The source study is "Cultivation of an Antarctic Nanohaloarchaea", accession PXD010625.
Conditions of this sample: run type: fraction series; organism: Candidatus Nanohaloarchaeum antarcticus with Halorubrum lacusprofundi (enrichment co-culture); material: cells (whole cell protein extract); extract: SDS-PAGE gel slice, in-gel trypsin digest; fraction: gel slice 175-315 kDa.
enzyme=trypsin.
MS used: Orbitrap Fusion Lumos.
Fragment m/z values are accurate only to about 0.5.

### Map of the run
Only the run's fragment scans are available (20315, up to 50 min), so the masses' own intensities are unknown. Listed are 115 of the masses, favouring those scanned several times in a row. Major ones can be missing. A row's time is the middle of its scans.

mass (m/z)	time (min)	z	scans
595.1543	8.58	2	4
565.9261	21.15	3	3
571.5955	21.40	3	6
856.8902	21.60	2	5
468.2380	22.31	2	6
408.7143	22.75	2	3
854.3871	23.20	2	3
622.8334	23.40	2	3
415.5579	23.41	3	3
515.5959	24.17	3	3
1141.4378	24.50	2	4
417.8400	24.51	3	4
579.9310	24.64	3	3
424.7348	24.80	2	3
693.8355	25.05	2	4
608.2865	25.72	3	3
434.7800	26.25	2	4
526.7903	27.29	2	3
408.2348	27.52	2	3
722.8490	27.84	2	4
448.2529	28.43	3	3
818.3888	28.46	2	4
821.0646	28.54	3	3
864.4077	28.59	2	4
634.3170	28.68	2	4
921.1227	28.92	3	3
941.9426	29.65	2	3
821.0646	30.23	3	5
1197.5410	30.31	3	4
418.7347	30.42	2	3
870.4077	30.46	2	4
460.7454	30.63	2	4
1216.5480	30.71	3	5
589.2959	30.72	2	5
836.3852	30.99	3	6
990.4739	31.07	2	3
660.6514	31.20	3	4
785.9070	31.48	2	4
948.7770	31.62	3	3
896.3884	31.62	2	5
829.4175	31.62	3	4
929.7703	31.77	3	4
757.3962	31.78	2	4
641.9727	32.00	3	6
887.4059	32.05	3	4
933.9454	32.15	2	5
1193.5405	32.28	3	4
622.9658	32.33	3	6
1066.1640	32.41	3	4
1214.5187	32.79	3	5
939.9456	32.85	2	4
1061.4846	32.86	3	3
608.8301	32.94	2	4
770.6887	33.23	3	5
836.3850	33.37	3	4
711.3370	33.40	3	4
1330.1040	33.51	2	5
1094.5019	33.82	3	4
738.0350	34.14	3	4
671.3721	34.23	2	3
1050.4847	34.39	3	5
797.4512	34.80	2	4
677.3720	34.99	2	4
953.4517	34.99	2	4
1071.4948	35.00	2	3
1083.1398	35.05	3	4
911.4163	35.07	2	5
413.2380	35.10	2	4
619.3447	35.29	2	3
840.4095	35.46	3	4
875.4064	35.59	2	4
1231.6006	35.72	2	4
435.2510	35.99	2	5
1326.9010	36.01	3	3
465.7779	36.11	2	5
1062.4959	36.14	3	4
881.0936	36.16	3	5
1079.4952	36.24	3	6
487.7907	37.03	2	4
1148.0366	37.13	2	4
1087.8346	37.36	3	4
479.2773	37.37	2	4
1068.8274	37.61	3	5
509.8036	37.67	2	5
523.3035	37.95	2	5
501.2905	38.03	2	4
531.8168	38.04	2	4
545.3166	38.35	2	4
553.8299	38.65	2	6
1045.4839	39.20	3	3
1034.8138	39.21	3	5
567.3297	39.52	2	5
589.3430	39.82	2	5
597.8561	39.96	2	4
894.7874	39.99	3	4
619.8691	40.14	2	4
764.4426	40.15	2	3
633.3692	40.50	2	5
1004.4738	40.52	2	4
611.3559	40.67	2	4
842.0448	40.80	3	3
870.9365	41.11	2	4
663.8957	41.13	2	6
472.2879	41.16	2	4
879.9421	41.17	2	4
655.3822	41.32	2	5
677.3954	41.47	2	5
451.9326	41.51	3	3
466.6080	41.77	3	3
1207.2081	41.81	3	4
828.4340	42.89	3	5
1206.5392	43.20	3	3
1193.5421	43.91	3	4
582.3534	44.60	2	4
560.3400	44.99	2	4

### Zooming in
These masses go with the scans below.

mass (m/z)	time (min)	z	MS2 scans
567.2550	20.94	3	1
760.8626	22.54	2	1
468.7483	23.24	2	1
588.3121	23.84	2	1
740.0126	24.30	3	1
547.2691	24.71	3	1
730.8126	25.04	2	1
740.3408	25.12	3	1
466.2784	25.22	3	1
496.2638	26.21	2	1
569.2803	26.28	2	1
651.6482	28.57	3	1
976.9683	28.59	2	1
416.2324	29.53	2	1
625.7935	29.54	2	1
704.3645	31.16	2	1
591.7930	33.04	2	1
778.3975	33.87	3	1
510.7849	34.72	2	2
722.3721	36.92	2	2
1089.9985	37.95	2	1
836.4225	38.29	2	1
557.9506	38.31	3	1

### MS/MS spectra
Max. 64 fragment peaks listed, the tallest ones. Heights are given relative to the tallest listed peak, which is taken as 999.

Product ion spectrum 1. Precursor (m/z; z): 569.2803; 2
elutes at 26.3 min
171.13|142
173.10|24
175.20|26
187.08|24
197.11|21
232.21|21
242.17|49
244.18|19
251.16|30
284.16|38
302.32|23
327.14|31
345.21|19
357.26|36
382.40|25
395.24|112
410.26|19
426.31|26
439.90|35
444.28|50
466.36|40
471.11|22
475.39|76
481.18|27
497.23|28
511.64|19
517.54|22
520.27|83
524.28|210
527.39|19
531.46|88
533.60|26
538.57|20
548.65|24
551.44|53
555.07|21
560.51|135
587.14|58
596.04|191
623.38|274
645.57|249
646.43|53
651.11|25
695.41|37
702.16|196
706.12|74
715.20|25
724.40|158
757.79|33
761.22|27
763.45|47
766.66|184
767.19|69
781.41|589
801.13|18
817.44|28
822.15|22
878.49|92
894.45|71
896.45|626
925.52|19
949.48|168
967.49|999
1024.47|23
Fragment ions: 175.20 y1, 232.21 y2, 395.24 y3, 524.28 y4, 623.38 y5, 724.40 y6, 781.41 y7, 896.45 y8, 967.49 y9, 171.13 b2, 242.17 b3, 357.26 b4, 763.45 y7-H2O, 949.48 y9-H2O, 497.23 b6-H2O, 878.49 a9 or y8-H2O, 560.51 p-H2O²⁺
First choice: GIADGTVEYGR
Reliability: almost certain, 99%

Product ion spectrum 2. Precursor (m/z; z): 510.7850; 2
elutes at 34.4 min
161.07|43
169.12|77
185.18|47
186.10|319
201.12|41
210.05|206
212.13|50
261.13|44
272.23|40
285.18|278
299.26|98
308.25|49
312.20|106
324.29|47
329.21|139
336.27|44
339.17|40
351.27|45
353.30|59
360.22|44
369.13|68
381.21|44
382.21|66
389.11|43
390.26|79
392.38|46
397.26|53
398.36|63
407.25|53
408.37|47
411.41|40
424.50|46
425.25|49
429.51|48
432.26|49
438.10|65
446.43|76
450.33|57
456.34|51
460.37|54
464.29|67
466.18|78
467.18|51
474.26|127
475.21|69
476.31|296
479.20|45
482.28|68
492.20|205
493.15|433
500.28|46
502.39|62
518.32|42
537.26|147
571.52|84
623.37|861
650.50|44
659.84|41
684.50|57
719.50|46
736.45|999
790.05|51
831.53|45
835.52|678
Fragment ions: 329.21 y3, 476.31 y4, 623.37 y5, 736.45 y6, 835.52 y7, 186.10 b2, 285.18 b3, 398.36 b4, 169.12 b2-NH3, 381.21 b4-NH3, 312.20 y3-NH3 or y5²⁺
First choice: GQVLFFPGR
Reliability: almost certain, 99%

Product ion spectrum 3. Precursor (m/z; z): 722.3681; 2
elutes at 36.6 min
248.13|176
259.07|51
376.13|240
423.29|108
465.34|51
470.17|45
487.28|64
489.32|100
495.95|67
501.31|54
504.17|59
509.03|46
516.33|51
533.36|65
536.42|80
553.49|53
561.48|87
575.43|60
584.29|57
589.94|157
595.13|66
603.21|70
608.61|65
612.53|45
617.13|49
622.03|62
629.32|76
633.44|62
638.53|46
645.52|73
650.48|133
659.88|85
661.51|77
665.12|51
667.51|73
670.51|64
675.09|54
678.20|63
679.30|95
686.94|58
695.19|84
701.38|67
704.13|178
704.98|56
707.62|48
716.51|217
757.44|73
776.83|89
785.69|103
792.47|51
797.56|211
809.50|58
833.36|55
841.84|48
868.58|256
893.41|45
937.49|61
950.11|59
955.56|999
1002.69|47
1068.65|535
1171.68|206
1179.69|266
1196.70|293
Fragment ions: 423.29 y3, 536.42 y4, 650.48 y5, 797.56 y6, 868.58 y7, 955.56 y8, 1068.65 y9, 1196.70 y10, 248.13 b2, 376.13 b3, 489.32 b4, 633.44 y5-NH3, 937.49 y8-H2O, 1179.69 y10-NH3, 589.94 y10-H2O²⁺, 629.32 b6-H2O
First choice: SC(+57.02)QLSAFNLYLK
Reliability: almost certain, 99%

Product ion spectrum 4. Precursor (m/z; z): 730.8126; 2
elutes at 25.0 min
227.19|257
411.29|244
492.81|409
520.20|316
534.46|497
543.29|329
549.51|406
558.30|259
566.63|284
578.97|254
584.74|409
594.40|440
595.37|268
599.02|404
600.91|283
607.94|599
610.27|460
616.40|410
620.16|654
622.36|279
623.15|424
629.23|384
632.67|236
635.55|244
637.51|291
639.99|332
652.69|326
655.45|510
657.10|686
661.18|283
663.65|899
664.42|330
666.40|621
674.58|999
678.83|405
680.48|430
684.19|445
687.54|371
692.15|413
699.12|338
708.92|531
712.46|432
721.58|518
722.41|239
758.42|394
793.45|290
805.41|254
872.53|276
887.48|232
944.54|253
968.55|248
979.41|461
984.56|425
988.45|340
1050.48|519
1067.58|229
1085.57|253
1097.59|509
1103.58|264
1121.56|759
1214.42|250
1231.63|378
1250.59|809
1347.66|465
Fragment ions: 793.45 y6, 979.41 y8, 1050.48 y9, 1121.56 y10, 1250.59 y11, 1347.66 y12, 674.58 y12²⁺, 411.29 b4, 805.41 b8, 968.55 b9, 1097.59 b10, 549.51 b10²⁺, 1103.58 y10-H2O
First choice: LPEAAGEHYETED
Reliability: almost certain, 99%

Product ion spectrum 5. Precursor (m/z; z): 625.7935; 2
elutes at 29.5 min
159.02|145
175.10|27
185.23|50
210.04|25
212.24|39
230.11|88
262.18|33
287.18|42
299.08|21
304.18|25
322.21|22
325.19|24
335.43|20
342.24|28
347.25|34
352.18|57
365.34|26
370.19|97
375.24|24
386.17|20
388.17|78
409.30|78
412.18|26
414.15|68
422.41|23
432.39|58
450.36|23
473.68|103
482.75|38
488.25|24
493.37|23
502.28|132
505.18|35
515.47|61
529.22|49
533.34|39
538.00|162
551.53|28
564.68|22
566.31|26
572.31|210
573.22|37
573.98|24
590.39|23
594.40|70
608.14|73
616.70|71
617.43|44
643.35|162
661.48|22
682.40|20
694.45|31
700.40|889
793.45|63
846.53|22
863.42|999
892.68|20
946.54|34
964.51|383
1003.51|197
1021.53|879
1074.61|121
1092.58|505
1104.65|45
Fragment ions: 175.10 y1, 262.18 y2, 409.30 y3, 572.31 y4, 643.35 y5, 700.40 y6, 863.42 y7, 964.51 y8, 482.75 y8²⁺, 1021.53 y9, 1092.58 y10, 159.02 b2, 230.11 b3, 287.18 b4, 388.17 b5, 682.40 y6-H2O, 946.54 y8-H2O, 473.68 y8-H2O²⁺, 1003.51 y9-H2O, 502.28 y9-H2O²⁺, 1074.61 y10-H2O, 538.00 y10-H2O²⁺, 212.24 b3-H2O, 370.19 b5-H2O, 533.34 b6-H2O, 573.22 y4+i
First choice: SAAGTYGAYFSR
Reliability: almost certain, 99%

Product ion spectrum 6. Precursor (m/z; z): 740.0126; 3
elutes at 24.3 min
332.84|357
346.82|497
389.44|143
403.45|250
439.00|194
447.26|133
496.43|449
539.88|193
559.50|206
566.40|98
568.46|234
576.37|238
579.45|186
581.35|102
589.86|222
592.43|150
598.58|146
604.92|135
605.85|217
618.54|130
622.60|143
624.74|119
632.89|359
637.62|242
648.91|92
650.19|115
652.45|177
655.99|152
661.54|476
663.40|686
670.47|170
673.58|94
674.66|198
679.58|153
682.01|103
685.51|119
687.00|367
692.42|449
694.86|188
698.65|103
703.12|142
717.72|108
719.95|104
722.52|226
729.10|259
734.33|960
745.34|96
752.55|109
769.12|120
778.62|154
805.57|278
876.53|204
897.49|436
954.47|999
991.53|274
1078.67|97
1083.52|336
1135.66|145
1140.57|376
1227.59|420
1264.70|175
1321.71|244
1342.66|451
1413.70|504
Fragment ions: 447.26 y4, 576.37 y5, 663.40 y6, 897.49 y8, 954.47 y9, 1083.52 y10, 1140.57 y11, 1227.59 y12, 1342.66 y13, 1413.70 y14, 579.45 b5, 692.42 b6, 346.82 b6²⁺, 805.57 b7, 403.45 b7²⁺, 876.53 b8, 439.00 b8²⁺, 991.53 b9, 496.43 b9²⁺, 1078.67 b10, 539.88 b10²⁺, 1135.66 b11, 568.46 b11²⁺, 1264.70 b12, 632.89 b12²⁺, 1321.71 b13, 661.54 b13²⁺, 778.62 b15²⁺, 559.50 b11-H2O²⁺
First choice: HRNGNIIADSGEGYASESNAR
Reliability: almost certain, 99%

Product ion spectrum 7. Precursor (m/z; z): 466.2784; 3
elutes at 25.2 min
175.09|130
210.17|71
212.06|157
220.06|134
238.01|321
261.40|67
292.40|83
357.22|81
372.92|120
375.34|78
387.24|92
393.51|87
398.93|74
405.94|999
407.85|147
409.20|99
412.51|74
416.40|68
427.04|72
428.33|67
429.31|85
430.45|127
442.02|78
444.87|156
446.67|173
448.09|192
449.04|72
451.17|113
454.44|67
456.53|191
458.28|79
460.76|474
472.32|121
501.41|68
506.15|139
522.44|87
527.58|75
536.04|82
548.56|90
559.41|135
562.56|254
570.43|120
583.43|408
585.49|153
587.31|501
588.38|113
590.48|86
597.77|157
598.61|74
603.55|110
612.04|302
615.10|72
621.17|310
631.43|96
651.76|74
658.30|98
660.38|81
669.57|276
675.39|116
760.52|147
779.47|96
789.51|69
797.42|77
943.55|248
Fragment ions: 175.09 y1, 583.43 y5, 292.40 y5²⁺, 405.94 y7²⁺, 536.04 y9²⁺, 585.49 y10²⁺, 621.17 y11²⁺, 458.28 b4, 587.31 b5, 658.30 b6, 407.85 b7²⁺, 456.53 b8²⁺, 562.56 b10²⁺, 612.04 b11²⁺, 210.17 b2-H2O, 797.42 b7-NH3, 398.93 b7-H2O²⁺, 588.38 b5+i
First choice: RAVMEARPIVVR
Reliability: almost certain, 99%

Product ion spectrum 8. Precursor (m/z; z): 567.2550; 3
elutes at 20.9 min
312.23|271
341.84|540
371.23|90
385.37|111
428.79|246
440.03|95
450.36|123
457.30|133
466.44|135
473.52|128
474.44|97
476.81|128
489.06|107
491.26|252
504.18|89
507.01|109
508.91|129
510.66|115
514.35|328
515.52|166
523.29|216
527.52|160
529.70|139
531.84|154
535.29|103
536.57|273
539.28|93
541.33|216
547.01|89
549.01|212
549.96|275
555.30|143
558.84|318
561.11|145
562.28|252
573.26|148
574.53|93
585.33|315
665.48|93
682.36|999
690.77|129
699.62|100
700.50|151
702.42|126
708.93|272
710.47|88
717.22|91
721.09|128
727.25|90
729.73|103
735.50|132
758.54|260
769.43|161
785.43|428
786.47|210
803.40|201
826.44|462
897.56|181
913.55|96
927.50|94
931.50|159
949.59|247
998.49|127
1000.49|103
Fragment ions: 312.23 y2, 514.35 y4, 585.33 y5, 682.36 y6, 341.84 y6²⁺, 769.43 y7, 826.44 y8, 897.56 y9, 998.49 y10, 665.48 y13²⁺, 708.93 y14²⁺, 758.54 y15²⁺, 371.23 b4, 573.26 b6, 702.42 b7, 803.40 b8, 931.50 b10, 466.44 b10²⁺, 785.43 b8-H2O, 1000.49 b11-H2O, 555.30 b6-H2O or y11-H2O²⁺, 786.47 b8-H2O+i
First choice: SPVSSDETAGSPASDHR
Reliability: almost certain, 99%

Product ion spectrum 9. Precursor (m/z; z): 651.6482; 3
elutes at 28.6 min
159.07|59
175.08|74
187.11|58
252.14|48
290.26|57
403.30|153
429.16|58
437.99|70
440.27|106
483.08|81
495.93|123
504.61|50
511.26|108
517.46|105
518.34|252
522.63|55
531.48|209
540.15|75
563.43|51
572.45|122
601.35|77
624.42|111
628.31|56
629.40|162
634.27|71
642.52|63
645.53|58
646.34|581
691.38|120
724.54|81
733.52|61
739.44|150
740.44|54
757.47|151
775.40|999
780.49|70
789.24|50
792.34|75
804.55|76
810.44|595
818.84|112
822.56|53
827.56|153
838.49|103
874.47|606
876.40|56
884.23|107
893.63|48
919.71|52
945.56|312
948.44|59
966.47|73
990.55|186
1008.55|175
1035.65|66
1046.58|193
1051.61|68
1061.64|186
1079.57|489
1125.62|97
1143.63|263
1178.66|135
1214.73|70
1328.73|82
Fragment ions: 175.08 y1, 290.26 y2, 403.30 y3, 518.34 y4, 646.34 y5, 775.40 y6, 874.47 y7, 437.99 y7²⁺, 945.56 y8, 1046.58 y9, 1143.63 y10, 572.45 y10²⁺, 1214.73 y11, 1328.73 y12, 733.52 y13²⁺, 827.56 y15²⁺, 884.23 y16²⁺, 919.71 y17²⁺, 187.11 b2, 739.44 b7, 810.44 b8, 1008.55 b10, 1079.57 b11, 1178.66 b12, 628.31 y5-H2O, 629.40 y5-NH3, 757.47 y6-H2O, 1125.62 y10-H2O, 563.43 y10-H2O²⁺, 724.54 y13-H2O²⁺, 792.34 b8-H2O, 990.55 b10-H2O, 495.93 b10-H2O²⁺, 1061.64 b11-H2O, 531.48 b11-H2O²⁺, 159.07 a2, 740.44 b7+i
First choice: DAISTHNAPTAVEQDLDR
Reliability: almost certain, 99%

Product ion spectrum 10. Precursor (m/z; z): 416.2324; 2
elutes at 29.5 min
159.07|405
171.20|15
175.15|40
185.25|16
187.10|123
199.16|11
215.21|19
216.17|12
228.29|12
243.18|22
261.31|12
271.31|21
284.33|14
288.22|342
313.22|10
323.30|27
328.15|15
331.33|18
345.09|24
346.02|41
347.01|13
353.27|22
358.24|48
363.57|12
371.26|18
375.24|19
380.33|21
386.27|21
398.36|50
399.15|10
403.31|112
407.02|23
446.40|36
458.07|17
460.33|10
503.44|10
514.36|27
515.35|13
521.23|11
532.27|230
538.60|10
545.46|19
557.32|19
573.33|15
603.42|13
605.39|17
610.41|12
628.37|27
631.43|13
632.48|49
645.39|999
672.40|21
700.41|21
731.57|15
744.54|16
Fragment ions: 175.15 y1, 288.22 y2, 403.31 y3, 532.27 y4, 645.39 y5, 323.30 y5²⁺, 187.10 b2, 386.27 y3-NH3, 514.36 y4-H2O, 628.37 y5-NH3, 159.07 a2
First choice: SVLEDLR
Reliability: almost certain, 99%

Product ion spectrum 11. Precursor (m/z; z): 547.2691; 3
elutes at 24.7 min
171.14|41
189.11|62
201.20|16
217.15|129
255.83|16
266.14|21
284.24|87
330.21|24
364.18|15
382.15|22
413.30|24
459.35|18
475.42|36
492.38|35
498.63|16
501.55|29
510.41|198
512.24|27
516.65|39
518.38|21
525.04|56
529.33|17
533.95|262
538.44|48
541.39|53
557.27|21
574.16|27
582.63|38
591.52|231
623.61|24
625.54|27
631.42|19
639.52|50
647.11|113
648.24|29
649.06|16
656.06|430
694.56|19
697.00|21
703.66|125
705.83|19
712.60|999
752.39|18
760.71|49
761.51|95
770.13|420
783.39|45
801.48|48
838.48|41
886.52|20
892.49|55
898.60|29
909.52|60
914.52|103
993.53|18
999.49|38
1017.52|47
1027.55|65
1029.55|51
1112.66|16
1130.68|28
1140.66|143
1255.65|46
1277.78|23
Fragment ions: 284.24 y2, 413.30 y3, 510.41 y4, 533.95 y9²⁺, 591.52 y10²⁺, 656.06 y11²⁺, 712.60 y12²⁺, 770.13 y13²⁺, 217.15 b2, 330.21 b3, 574.16 b5, 801.48 b7, 1017.52 b9, 1130.68 b10, 266.14 y2-H2O, 492.38 y4-H2O, 647.11 y11-H2O²⁺, 703.66 y12-H2O²⁺, 783.39 b7-H2O, 999.49 b9-H2O, 189.11 a2
First choice: TDLEDARESIPEHK
Reliability: almost certain, 99%

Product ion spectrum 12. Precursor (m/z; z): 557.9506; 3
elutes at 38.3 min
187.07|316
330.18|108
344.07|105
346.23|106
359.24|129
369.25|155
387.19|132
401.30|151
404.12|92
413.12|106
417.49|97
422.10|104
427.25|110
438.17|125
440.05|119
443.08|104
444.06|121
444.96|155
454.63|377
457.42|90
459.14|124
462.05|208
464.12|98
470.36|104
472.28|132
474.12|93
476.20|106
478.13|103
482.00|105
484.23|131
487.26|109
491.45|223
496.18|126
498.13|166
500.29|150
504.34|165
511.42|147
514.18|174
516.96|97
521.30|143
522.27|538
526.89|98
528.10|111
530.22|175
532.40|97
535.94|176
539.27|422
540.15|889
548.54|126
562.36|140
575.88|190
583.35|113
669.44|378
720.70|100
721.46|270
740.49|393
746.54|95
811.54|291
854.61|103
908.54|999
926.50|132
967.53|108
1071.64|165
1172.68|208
Fragment ions: 359.24 y3, 522.27 y4, 669.44 y5, 740.49 y6, 811.54 y7, 908.54 y8, 454.63 y8²⁺, 1071.64 y9, 1172.68 y10, 330.18 b3, 401.30 b4, 500.29 b5, 575.88 b11²⁺, 504.34 y4-H2O, 583.35 b6-H2O, 187.07 a2, 472.28 a5
First choice: DVDAVTYPAAFYLAR
Reliability: almost certain, 99%

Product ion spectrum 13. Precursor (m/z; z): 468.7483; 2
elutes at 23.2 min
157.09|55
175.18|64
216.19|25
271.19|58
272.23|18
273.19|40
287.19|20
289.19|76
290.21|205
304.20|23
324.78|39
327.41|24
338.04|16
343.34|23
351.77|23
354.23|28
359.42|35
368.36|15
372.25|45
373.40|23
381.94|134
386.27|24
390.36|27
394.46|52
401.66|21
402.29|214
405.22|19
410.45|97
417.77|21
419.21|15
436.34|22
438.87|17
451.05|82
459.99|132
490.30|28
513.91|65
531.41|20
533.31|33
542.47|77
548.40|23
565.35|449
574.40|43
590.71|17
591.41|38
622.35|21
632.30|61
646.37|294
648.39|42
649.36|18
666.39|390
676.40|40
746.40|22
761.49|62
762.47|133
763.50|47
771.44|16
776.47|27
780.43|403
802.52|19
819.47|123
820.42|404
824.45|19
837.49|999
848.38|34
Fragment ions: 175.18 y1, 289.19 y2, 402.29 y3, 565.35 y4, 666.39 y5, 780.43 y6, 837.49 y7, 157.09 b2, 372.25 b4, 548.40 y4-NH3, 381.94 y6-H2O²⁺, 819.47 y7-H2O, 820.42 y7-NH3, 410.45 y7-H2O²⁺, 354.23 b4-H2O, 762.47 b7 or y6-H2O, 459.99 p-H2O²⁺
First choice: VGNTYINR
Reliability: almost certain, 99%

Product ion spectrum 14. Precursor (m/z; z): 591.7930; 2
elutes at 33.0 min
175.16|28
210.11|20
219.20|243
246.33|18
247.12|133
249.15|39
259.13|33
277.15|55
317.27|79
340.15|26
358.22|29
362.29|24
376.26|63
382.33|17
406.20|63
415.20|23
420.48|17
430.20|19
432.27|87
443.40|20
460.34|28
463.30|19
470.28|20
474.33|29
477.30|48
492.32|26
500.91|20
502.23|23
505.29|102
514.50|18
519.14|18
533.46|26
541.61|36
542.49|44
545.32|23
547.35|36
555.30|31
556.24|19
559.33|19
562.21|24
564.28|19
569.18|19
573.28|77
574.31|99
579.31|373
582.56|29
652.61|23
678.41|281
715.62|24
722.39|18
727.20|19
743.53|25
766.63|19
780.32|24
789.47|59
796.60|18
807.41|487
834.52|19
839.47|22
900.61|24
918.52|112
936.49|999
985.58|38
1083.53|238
Fragment ions: 175.16 y1, 317.27 y3, 432.27 y4, 579.31 y5, 678.41 y6, 807.41 y7, 936.49 y8, 1083.53 y9, 542.49 y9²⁺, 247.12 b2, 376.26 b3, 505.29 b4, 415.20 y4-NH3, 562.21 y5-NH3, 789.47 y7-H2O, 918.52 y8-H2O, 358.22 b3-H2O, 219.20 a2, 477.30 a4
First choice: VFEEVFDAAR
Reliability: almost certain, 99%

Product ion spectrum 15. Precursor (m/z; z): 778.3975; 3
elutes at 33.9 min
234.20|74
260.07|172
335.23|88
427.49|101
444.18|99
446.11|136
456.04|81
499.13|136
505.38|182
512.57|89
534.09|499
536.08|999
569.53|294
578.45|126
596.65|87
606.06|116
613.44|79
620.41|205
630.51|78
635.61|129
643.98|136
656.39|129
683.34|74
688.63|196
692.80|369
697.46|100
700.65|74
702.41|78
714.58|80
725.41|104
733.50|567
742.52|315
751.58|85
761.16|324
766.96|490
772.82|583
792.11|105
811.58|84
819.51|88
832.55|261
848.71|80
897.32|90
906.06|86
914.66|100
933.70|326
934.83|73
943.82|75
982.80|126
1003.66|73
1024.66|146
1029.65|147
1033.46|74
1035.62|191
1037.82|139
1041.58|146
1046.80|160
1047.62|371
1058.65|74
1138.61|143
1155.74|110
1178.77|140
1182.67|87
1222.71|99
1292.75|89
Fragment ions: 234.20 y2, 335.23 y3, 505.38 y5, 620.41 y6, 733.50 y7, 832.55 y8, 933.70 y9, 1047.62 y10, 1178.77 y11, 1292.75 y12, 982.80 y18²⁺, 1046.80 y19²⁺, 1041.58 b9, 1155.74 b10, 578.45 b10²⁺, 643.98 b11²⁺, 751.58 b13²⁺, 943.82 b17²⁺, 1029.65 y10-H2O, 1024.66 b9-NH3, 1138.61 b10-NH3, 569.53 b10-H2O²⁺, 742.52 b13-H2O²⁺, 792.11 b14-H2O²⁺, 848.71 b15-H2O²⁺, 906.06 b16-H2O²⁺, 613.44 a5, 772.82 p-H2O³⁺, 934.83 y9+i
First choice: QLKDRDDGLNMNTVLDGITSK
Reliability: almost certain, 99%

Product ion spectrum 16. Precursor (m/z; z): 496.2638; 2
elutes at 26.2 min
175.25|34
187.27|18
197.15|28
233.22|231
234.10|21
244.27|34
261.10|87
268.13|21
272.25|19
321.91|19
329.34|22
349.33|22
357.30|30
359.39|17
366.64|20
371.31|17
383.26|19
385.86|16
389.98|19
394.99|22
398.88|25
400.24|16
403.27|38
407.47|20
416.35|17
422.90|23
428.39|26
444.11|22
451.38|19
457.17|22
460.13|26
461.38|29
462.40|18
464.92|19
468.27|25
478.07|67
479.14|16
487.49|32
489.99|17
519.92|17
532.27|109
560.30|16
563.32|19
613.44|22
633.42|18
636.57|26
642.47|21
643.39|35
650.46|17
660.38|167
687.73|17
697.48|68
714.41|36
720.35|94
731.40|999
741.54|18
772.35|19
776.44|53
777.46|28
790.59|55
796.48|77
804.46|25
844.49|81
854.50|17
Fragment ions: 175.25 y1, 403.27 y3, 532.27 y4, 660.38 y5, 731.40 y6, 844.49 y7, 422.90 y7²⁺, 261.10 b2, 643.39 y5-NH3, 714.41 y6-NH3, 233.22 a2
First choice: FIAQEVER
Reliability: almost certain, 98%

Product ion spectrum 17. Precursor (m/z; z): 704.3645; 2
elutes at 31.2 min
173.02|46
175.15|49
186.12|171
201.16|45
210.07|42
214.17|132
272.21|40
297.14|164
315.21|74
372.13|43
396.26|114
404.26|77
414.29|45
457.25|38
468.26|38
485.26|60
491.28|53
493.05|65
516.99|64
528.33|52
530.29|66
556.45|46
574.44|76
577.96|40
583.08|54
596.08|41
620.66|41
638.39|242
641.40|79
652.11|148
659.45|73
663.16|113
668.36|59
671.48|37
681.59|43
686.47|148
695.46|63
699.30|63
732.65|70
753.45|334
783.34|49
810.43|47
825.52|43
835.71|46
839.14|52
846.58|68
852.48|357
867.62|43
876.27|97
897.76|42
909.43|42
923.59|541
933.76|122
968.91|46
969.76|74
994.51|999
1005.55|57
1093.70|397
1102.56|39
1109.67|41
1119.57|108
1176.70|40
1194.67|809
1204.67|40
Fragment ions: 175.15 y1, 404.26 y4, 491.28 y5, 638.39 y6, 753.45 y7, 852.48 y8, 923.59 y9, 994.51 y10, 1093.70 y11, 1194.67 y12, 214.17 b2, 315.21 b3, 414.29 b4, 485.26 b5, 556.45 b6, 1176.70 y12-H2O, 297.14 b3-H2O, 396.26 b4-H2O, 468.26 b5-NH3, 186.12 a2, 457.25 a5, 528.33 a6, 695.46 p-H2O²⁺
First choice: NVTVAAVDFSGTAR
Reliability: almost certain, 99%

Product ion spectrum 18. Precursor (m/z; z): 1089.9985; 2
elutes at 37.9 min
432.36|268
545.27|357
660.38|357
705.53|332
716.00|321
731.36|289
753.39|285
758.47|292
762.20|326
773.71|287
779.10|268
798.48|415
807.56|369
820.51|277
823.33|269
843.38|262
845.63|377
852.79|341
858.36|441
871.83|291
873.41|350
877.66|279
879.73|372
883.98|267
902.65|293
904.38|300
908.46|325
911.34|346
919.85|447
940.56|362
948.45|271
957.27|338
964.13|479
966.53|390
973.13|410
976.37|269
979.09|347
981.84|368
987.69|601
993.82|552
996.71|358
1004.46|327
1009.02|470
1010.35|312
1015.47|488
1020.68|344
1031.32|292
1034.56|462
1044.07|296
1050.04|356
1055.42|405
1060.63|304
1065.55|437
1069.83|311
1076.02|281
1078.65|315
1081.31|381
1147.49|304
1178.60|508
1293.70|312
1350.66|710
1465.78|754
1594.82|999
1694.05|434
Fragment ions: 432.36 y4, 545.27 y5, 660.38 y6, 807.56 y7, 1065.55 y9, 1178.60 y10, 1293.70 y11, 1350.66 y12, 1465.78 y13, 1594.82 y14, 1694.05 y15, 1081.31 p-H2O²⁺
First choice: GIADEVEDGDLEEFDLDVAK
Reliability: almost certain, 99%

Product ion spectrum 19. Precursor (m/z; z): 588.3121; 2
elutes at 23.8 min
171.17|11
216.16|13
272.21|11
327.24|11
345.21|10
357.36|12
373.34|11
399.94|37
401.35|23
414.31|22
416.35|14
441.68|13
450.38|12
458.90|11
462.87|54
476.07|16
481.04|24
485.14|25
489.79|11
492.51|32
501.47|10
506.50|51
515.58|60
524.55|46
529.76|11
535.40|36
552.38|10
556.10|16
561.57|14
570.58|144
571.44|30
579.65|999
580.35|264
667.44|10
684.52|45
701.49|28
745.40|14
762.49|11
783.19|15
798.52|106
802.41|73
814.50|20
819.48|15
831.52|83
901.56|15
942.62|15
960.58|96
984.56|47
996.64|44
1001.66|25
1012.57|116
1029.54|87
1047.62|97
Fragment ions: 414.31 y4, 570.58 y5, 684.52 y6, 831.52 y7, 960.58 y8, 481.04 y8²⁺, 1047.62 y9, 524.55 y9²⁺, 1029.54 b9, 802.41 b7-NH3, 1012.57 b9-NH3, 1001.66 a9, 579.65 p-H2O²⁺, 571.44 y5+i
First choice: QSEFNRGPLK
Reliability: almost certain, 99%

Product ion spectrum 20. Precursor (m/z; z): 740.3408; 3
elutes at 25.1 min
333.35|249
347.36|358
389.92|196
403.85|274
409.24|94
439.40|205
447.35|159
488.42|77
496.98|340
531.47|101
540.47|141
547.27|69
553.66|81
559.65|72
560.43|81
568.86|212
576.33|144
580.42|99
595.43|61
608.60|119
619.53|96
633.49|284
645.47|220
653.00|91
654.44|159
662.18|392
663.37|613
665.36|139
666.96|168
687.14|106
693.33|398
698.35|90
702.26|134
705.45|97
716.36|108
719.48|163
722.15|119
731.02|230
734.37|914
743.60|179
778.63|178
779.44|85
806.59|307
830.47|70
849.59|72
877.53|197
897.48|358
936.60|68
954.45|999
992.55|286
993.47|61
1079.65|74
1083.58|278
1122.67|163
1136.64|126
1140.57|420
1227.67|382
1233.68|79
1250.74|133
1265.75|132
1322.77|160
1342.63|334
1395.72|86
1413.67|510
Relative to scan 6, this peptide measures about 0.98 Da heavier. Shared peaks include that scan's y6, y8, y9, y10, y11, y12, y13 and y14.
Fragment ions: 447.35 y4, 576.33 y5, 663.37 y6, 734.37 y7, 897.48 y8, 954.45 y9, 1083.58 y10, 1140.57 y11, 1227.67 y12, 1342.63 y13, 1413.67 y14, 409.24 b3, 580.42 b5, 693.33 b6, 347.36 b6²⁺, 806.59 b7, 403.85 b7²⁺, 439.40 b8²⁺, 992.55 b9, 496.98 b9²⁺, 1079.65 b10, 540.47 b10²⁺, 1136.64 b11, 568.86 b11²⁺, 1265.75 b12, 633.49 b12²⁺, 1322.77 b13, 662.18 b13²⁺, 743.60 b14²⁺, 716.36 y7-H2O, 936.60 y9-H2O, 698.35 y14-H2O²⁺, 531.47 b10-H2O²⁺, 665.36 a6, 849.59 a8, 653.00 b13-H2O²⁺ or b19-H2O³⁺, 877.53 b8 or y17²⁺, 993.47 b9+i
First choice: HRN(+0.98)GNIIADSGEGYASESNAR
Reliability: highly likely, 85%
Other possibilities: HRNGN(+0.98)IIADSGEGYASESNAR [less likely, 10%]
The site of the modification is ambiguous.

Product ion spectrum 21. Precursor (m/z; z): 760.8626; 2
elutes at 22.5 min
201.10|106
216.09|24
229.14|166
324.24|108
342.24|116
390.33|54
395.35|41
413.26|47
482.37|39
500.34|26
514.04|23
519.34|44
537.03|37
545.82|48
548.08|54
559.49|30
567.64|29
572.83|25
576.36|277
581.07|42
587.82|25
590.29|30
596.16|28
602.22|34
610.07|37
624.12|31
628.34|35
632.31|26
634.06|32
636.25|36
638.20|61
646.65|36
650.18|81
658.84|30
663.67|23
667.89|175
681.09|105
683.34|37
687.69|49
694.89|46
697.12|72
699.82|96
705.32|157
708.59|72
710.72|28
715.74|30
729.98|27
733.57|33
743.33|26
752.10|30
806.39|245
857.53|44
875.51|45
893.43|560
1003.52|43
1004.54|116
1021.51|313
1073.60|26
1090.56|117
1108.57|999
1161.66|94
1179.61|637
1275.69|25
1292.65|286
Fragment ions: 390.33 y3, 519.34 y4, 576.36 y5, 705.32 y6, 806.39 y7, 893.43 y8, 1021.51 y9, 1108.57 y10, 1179.61 y11, 590.29 y11²⁺, 1292.65 y12, 229.14 b2, 342.24 b3, 413.26 b4, 500.34 b5, 628.34 b6, 875.51 y8-H2O, 1003.52 y9-H2O, 1004.54 y9-NH3, 1090.56 y10-H2O, 1161.66 y11-H2O, 1275.69 y12-NH3, 324.24 b3-H2O, 395.35 b4-H2O, 482.37 b5-H2O, 201.10 a2
First choice: EVLASQSTEGENTR
Reliability: almost certain, 99%

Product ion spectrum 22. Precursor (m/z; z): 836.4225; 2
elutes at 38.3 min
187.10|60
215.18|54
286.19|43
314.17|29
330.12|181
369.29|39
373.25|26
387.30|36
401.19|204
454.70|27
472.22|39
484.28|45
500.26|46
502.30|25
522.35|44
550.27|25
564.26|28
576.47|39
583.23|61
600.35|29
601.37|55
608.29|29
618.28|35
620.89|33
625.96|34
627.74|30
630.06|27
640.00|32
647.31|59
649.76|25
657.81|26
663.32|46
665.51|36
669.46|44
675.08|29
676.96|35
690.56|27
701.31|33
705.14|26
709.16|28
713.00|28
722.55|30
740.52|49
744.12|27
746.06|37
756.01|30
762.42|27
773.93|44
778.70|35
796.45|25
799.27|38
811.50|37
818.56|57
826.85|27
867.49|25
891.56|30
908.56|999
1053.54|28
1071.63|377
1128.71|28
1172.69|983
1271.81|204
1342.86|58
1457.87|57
Same neutral mass as scan 12, in a different charge state and at about the same time. Recurring here: scan 12's b5, y4, y5, y6, y7, y8, y9 and y10.
Fragment ions: 522.35 y4, 669.46 y5, 740.52 y6, 811.50 y7, 908.56 y8, 1071.63 y9, 1172.69 y10, 1271.81 y11, 1342.86 y12, 1457.87 y13, 215.18 b2, 330.12 b3, 401.19 b4, 500.26 b5, 601.37 b6, 722.55 y6-H2O, 891.56 y8-NH3, 187.10 a2, 373.25 a4, 472.22 a5
First choice: DVDAVTYPAAFYLAR
Reliability: almost certain, 99%

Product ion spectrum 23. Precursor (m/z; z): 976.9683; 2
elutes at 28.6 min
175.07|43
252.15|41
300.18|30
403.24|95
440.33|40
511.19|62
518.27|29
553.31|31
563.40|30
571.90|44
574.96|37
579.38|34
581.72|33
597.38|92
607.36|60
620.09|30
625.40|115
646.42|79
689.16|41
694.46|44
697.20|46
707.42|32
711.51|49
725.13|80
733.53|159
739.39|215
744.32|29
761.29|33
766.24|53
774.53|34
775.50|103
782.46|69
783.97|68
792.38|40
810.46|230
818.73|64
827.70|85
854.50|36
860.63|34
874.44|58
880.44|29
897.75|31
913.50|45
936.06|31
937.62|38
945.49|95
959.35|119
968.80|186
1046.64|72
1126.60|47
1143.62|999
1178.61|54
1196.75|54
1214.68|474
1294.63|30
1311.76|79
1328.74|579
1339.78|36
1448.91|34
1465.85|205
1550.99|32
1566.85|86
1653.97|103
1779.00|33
The same neutral mass as scan 9, at another charge and at about the same time. The peaks in common include scan 9's y7, y8, y9, y10, y11, y12, y13²⁺ and y15²⁺.
Fragment ions: 175.07 y1, 403.24 y3, 518.27 y4, 646.42 y5, 775.50 y6, 874.44 y7, 945.49 y8, 1046.64 y9, 1143.62 y10, 1214.68 y11, 1328.74 y12, 1465.85 y13, 733.53 y13²⁺, 1566.85 y14, 783.97 y14²⁺, 1653.97 y15, 827.70 y15²⁺, 300.18 b3, 625.40 b6, 739.39 b7, 810.46 b8, 1178.61 b12, 1779.00 b17, 1126.60 y10-NH3, 563.40 y10-H2O²⁺, 1196.75 y11-H2O, 1311.76 y12-NH3, 607.36 b6-H2O, 792.38 b8-H2O, 597.38 a6, 711.51 a7, 782.46 a8
First choice: DAISTHNAPTAVEQDLDR
Reliability: almost certain, 99%

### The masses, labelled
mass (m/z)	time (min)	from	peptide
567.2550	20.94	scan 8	SPVSSDETAGSPASDHR
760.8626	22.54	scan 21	EVLASQSTEGENTR
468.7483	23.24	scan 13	VGNTYINR
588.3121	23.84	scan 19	QSEFNRGPLK
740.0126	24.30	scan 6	HRNGNIIADSGEGYASESNAR
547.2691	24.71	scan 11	TDLEDARESIPEHK
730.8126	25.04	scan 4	LPEAAGEHYETED
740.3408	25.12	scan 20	HRN(+0.98)GNIIADSGEGYASESNAR (site uncertain)
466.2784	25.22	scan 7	RAVMEARPIVVR
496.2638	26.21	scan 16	FIAQEVER
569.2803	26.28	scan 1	GIADGTVEYGR
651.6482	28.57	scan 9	DAISTHNAPTAVEQDLDR
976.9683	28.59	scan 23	DAISTHNAPTAVEQDLDR
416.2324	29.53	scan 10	SVLEDLR
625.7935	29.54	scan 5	SAAGTYGAYFSR
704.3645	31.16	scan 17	NVTVAAVDFSGTAR
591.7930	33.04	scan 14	VFEEVFDAAR
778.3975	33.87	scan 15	QLKDRDDGLNMNTVLDGITSK
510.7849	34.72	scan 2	GQVLFFPGR
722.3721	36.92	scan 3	SC(+57.02)QLSAFNLYLK
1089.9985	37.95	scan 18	GIADEVEDGDLEEFDLDVAK
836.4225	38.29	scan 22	DVDAVTYPAAFYLAR
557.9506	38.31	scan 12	DVDAVTYPAAFYLAR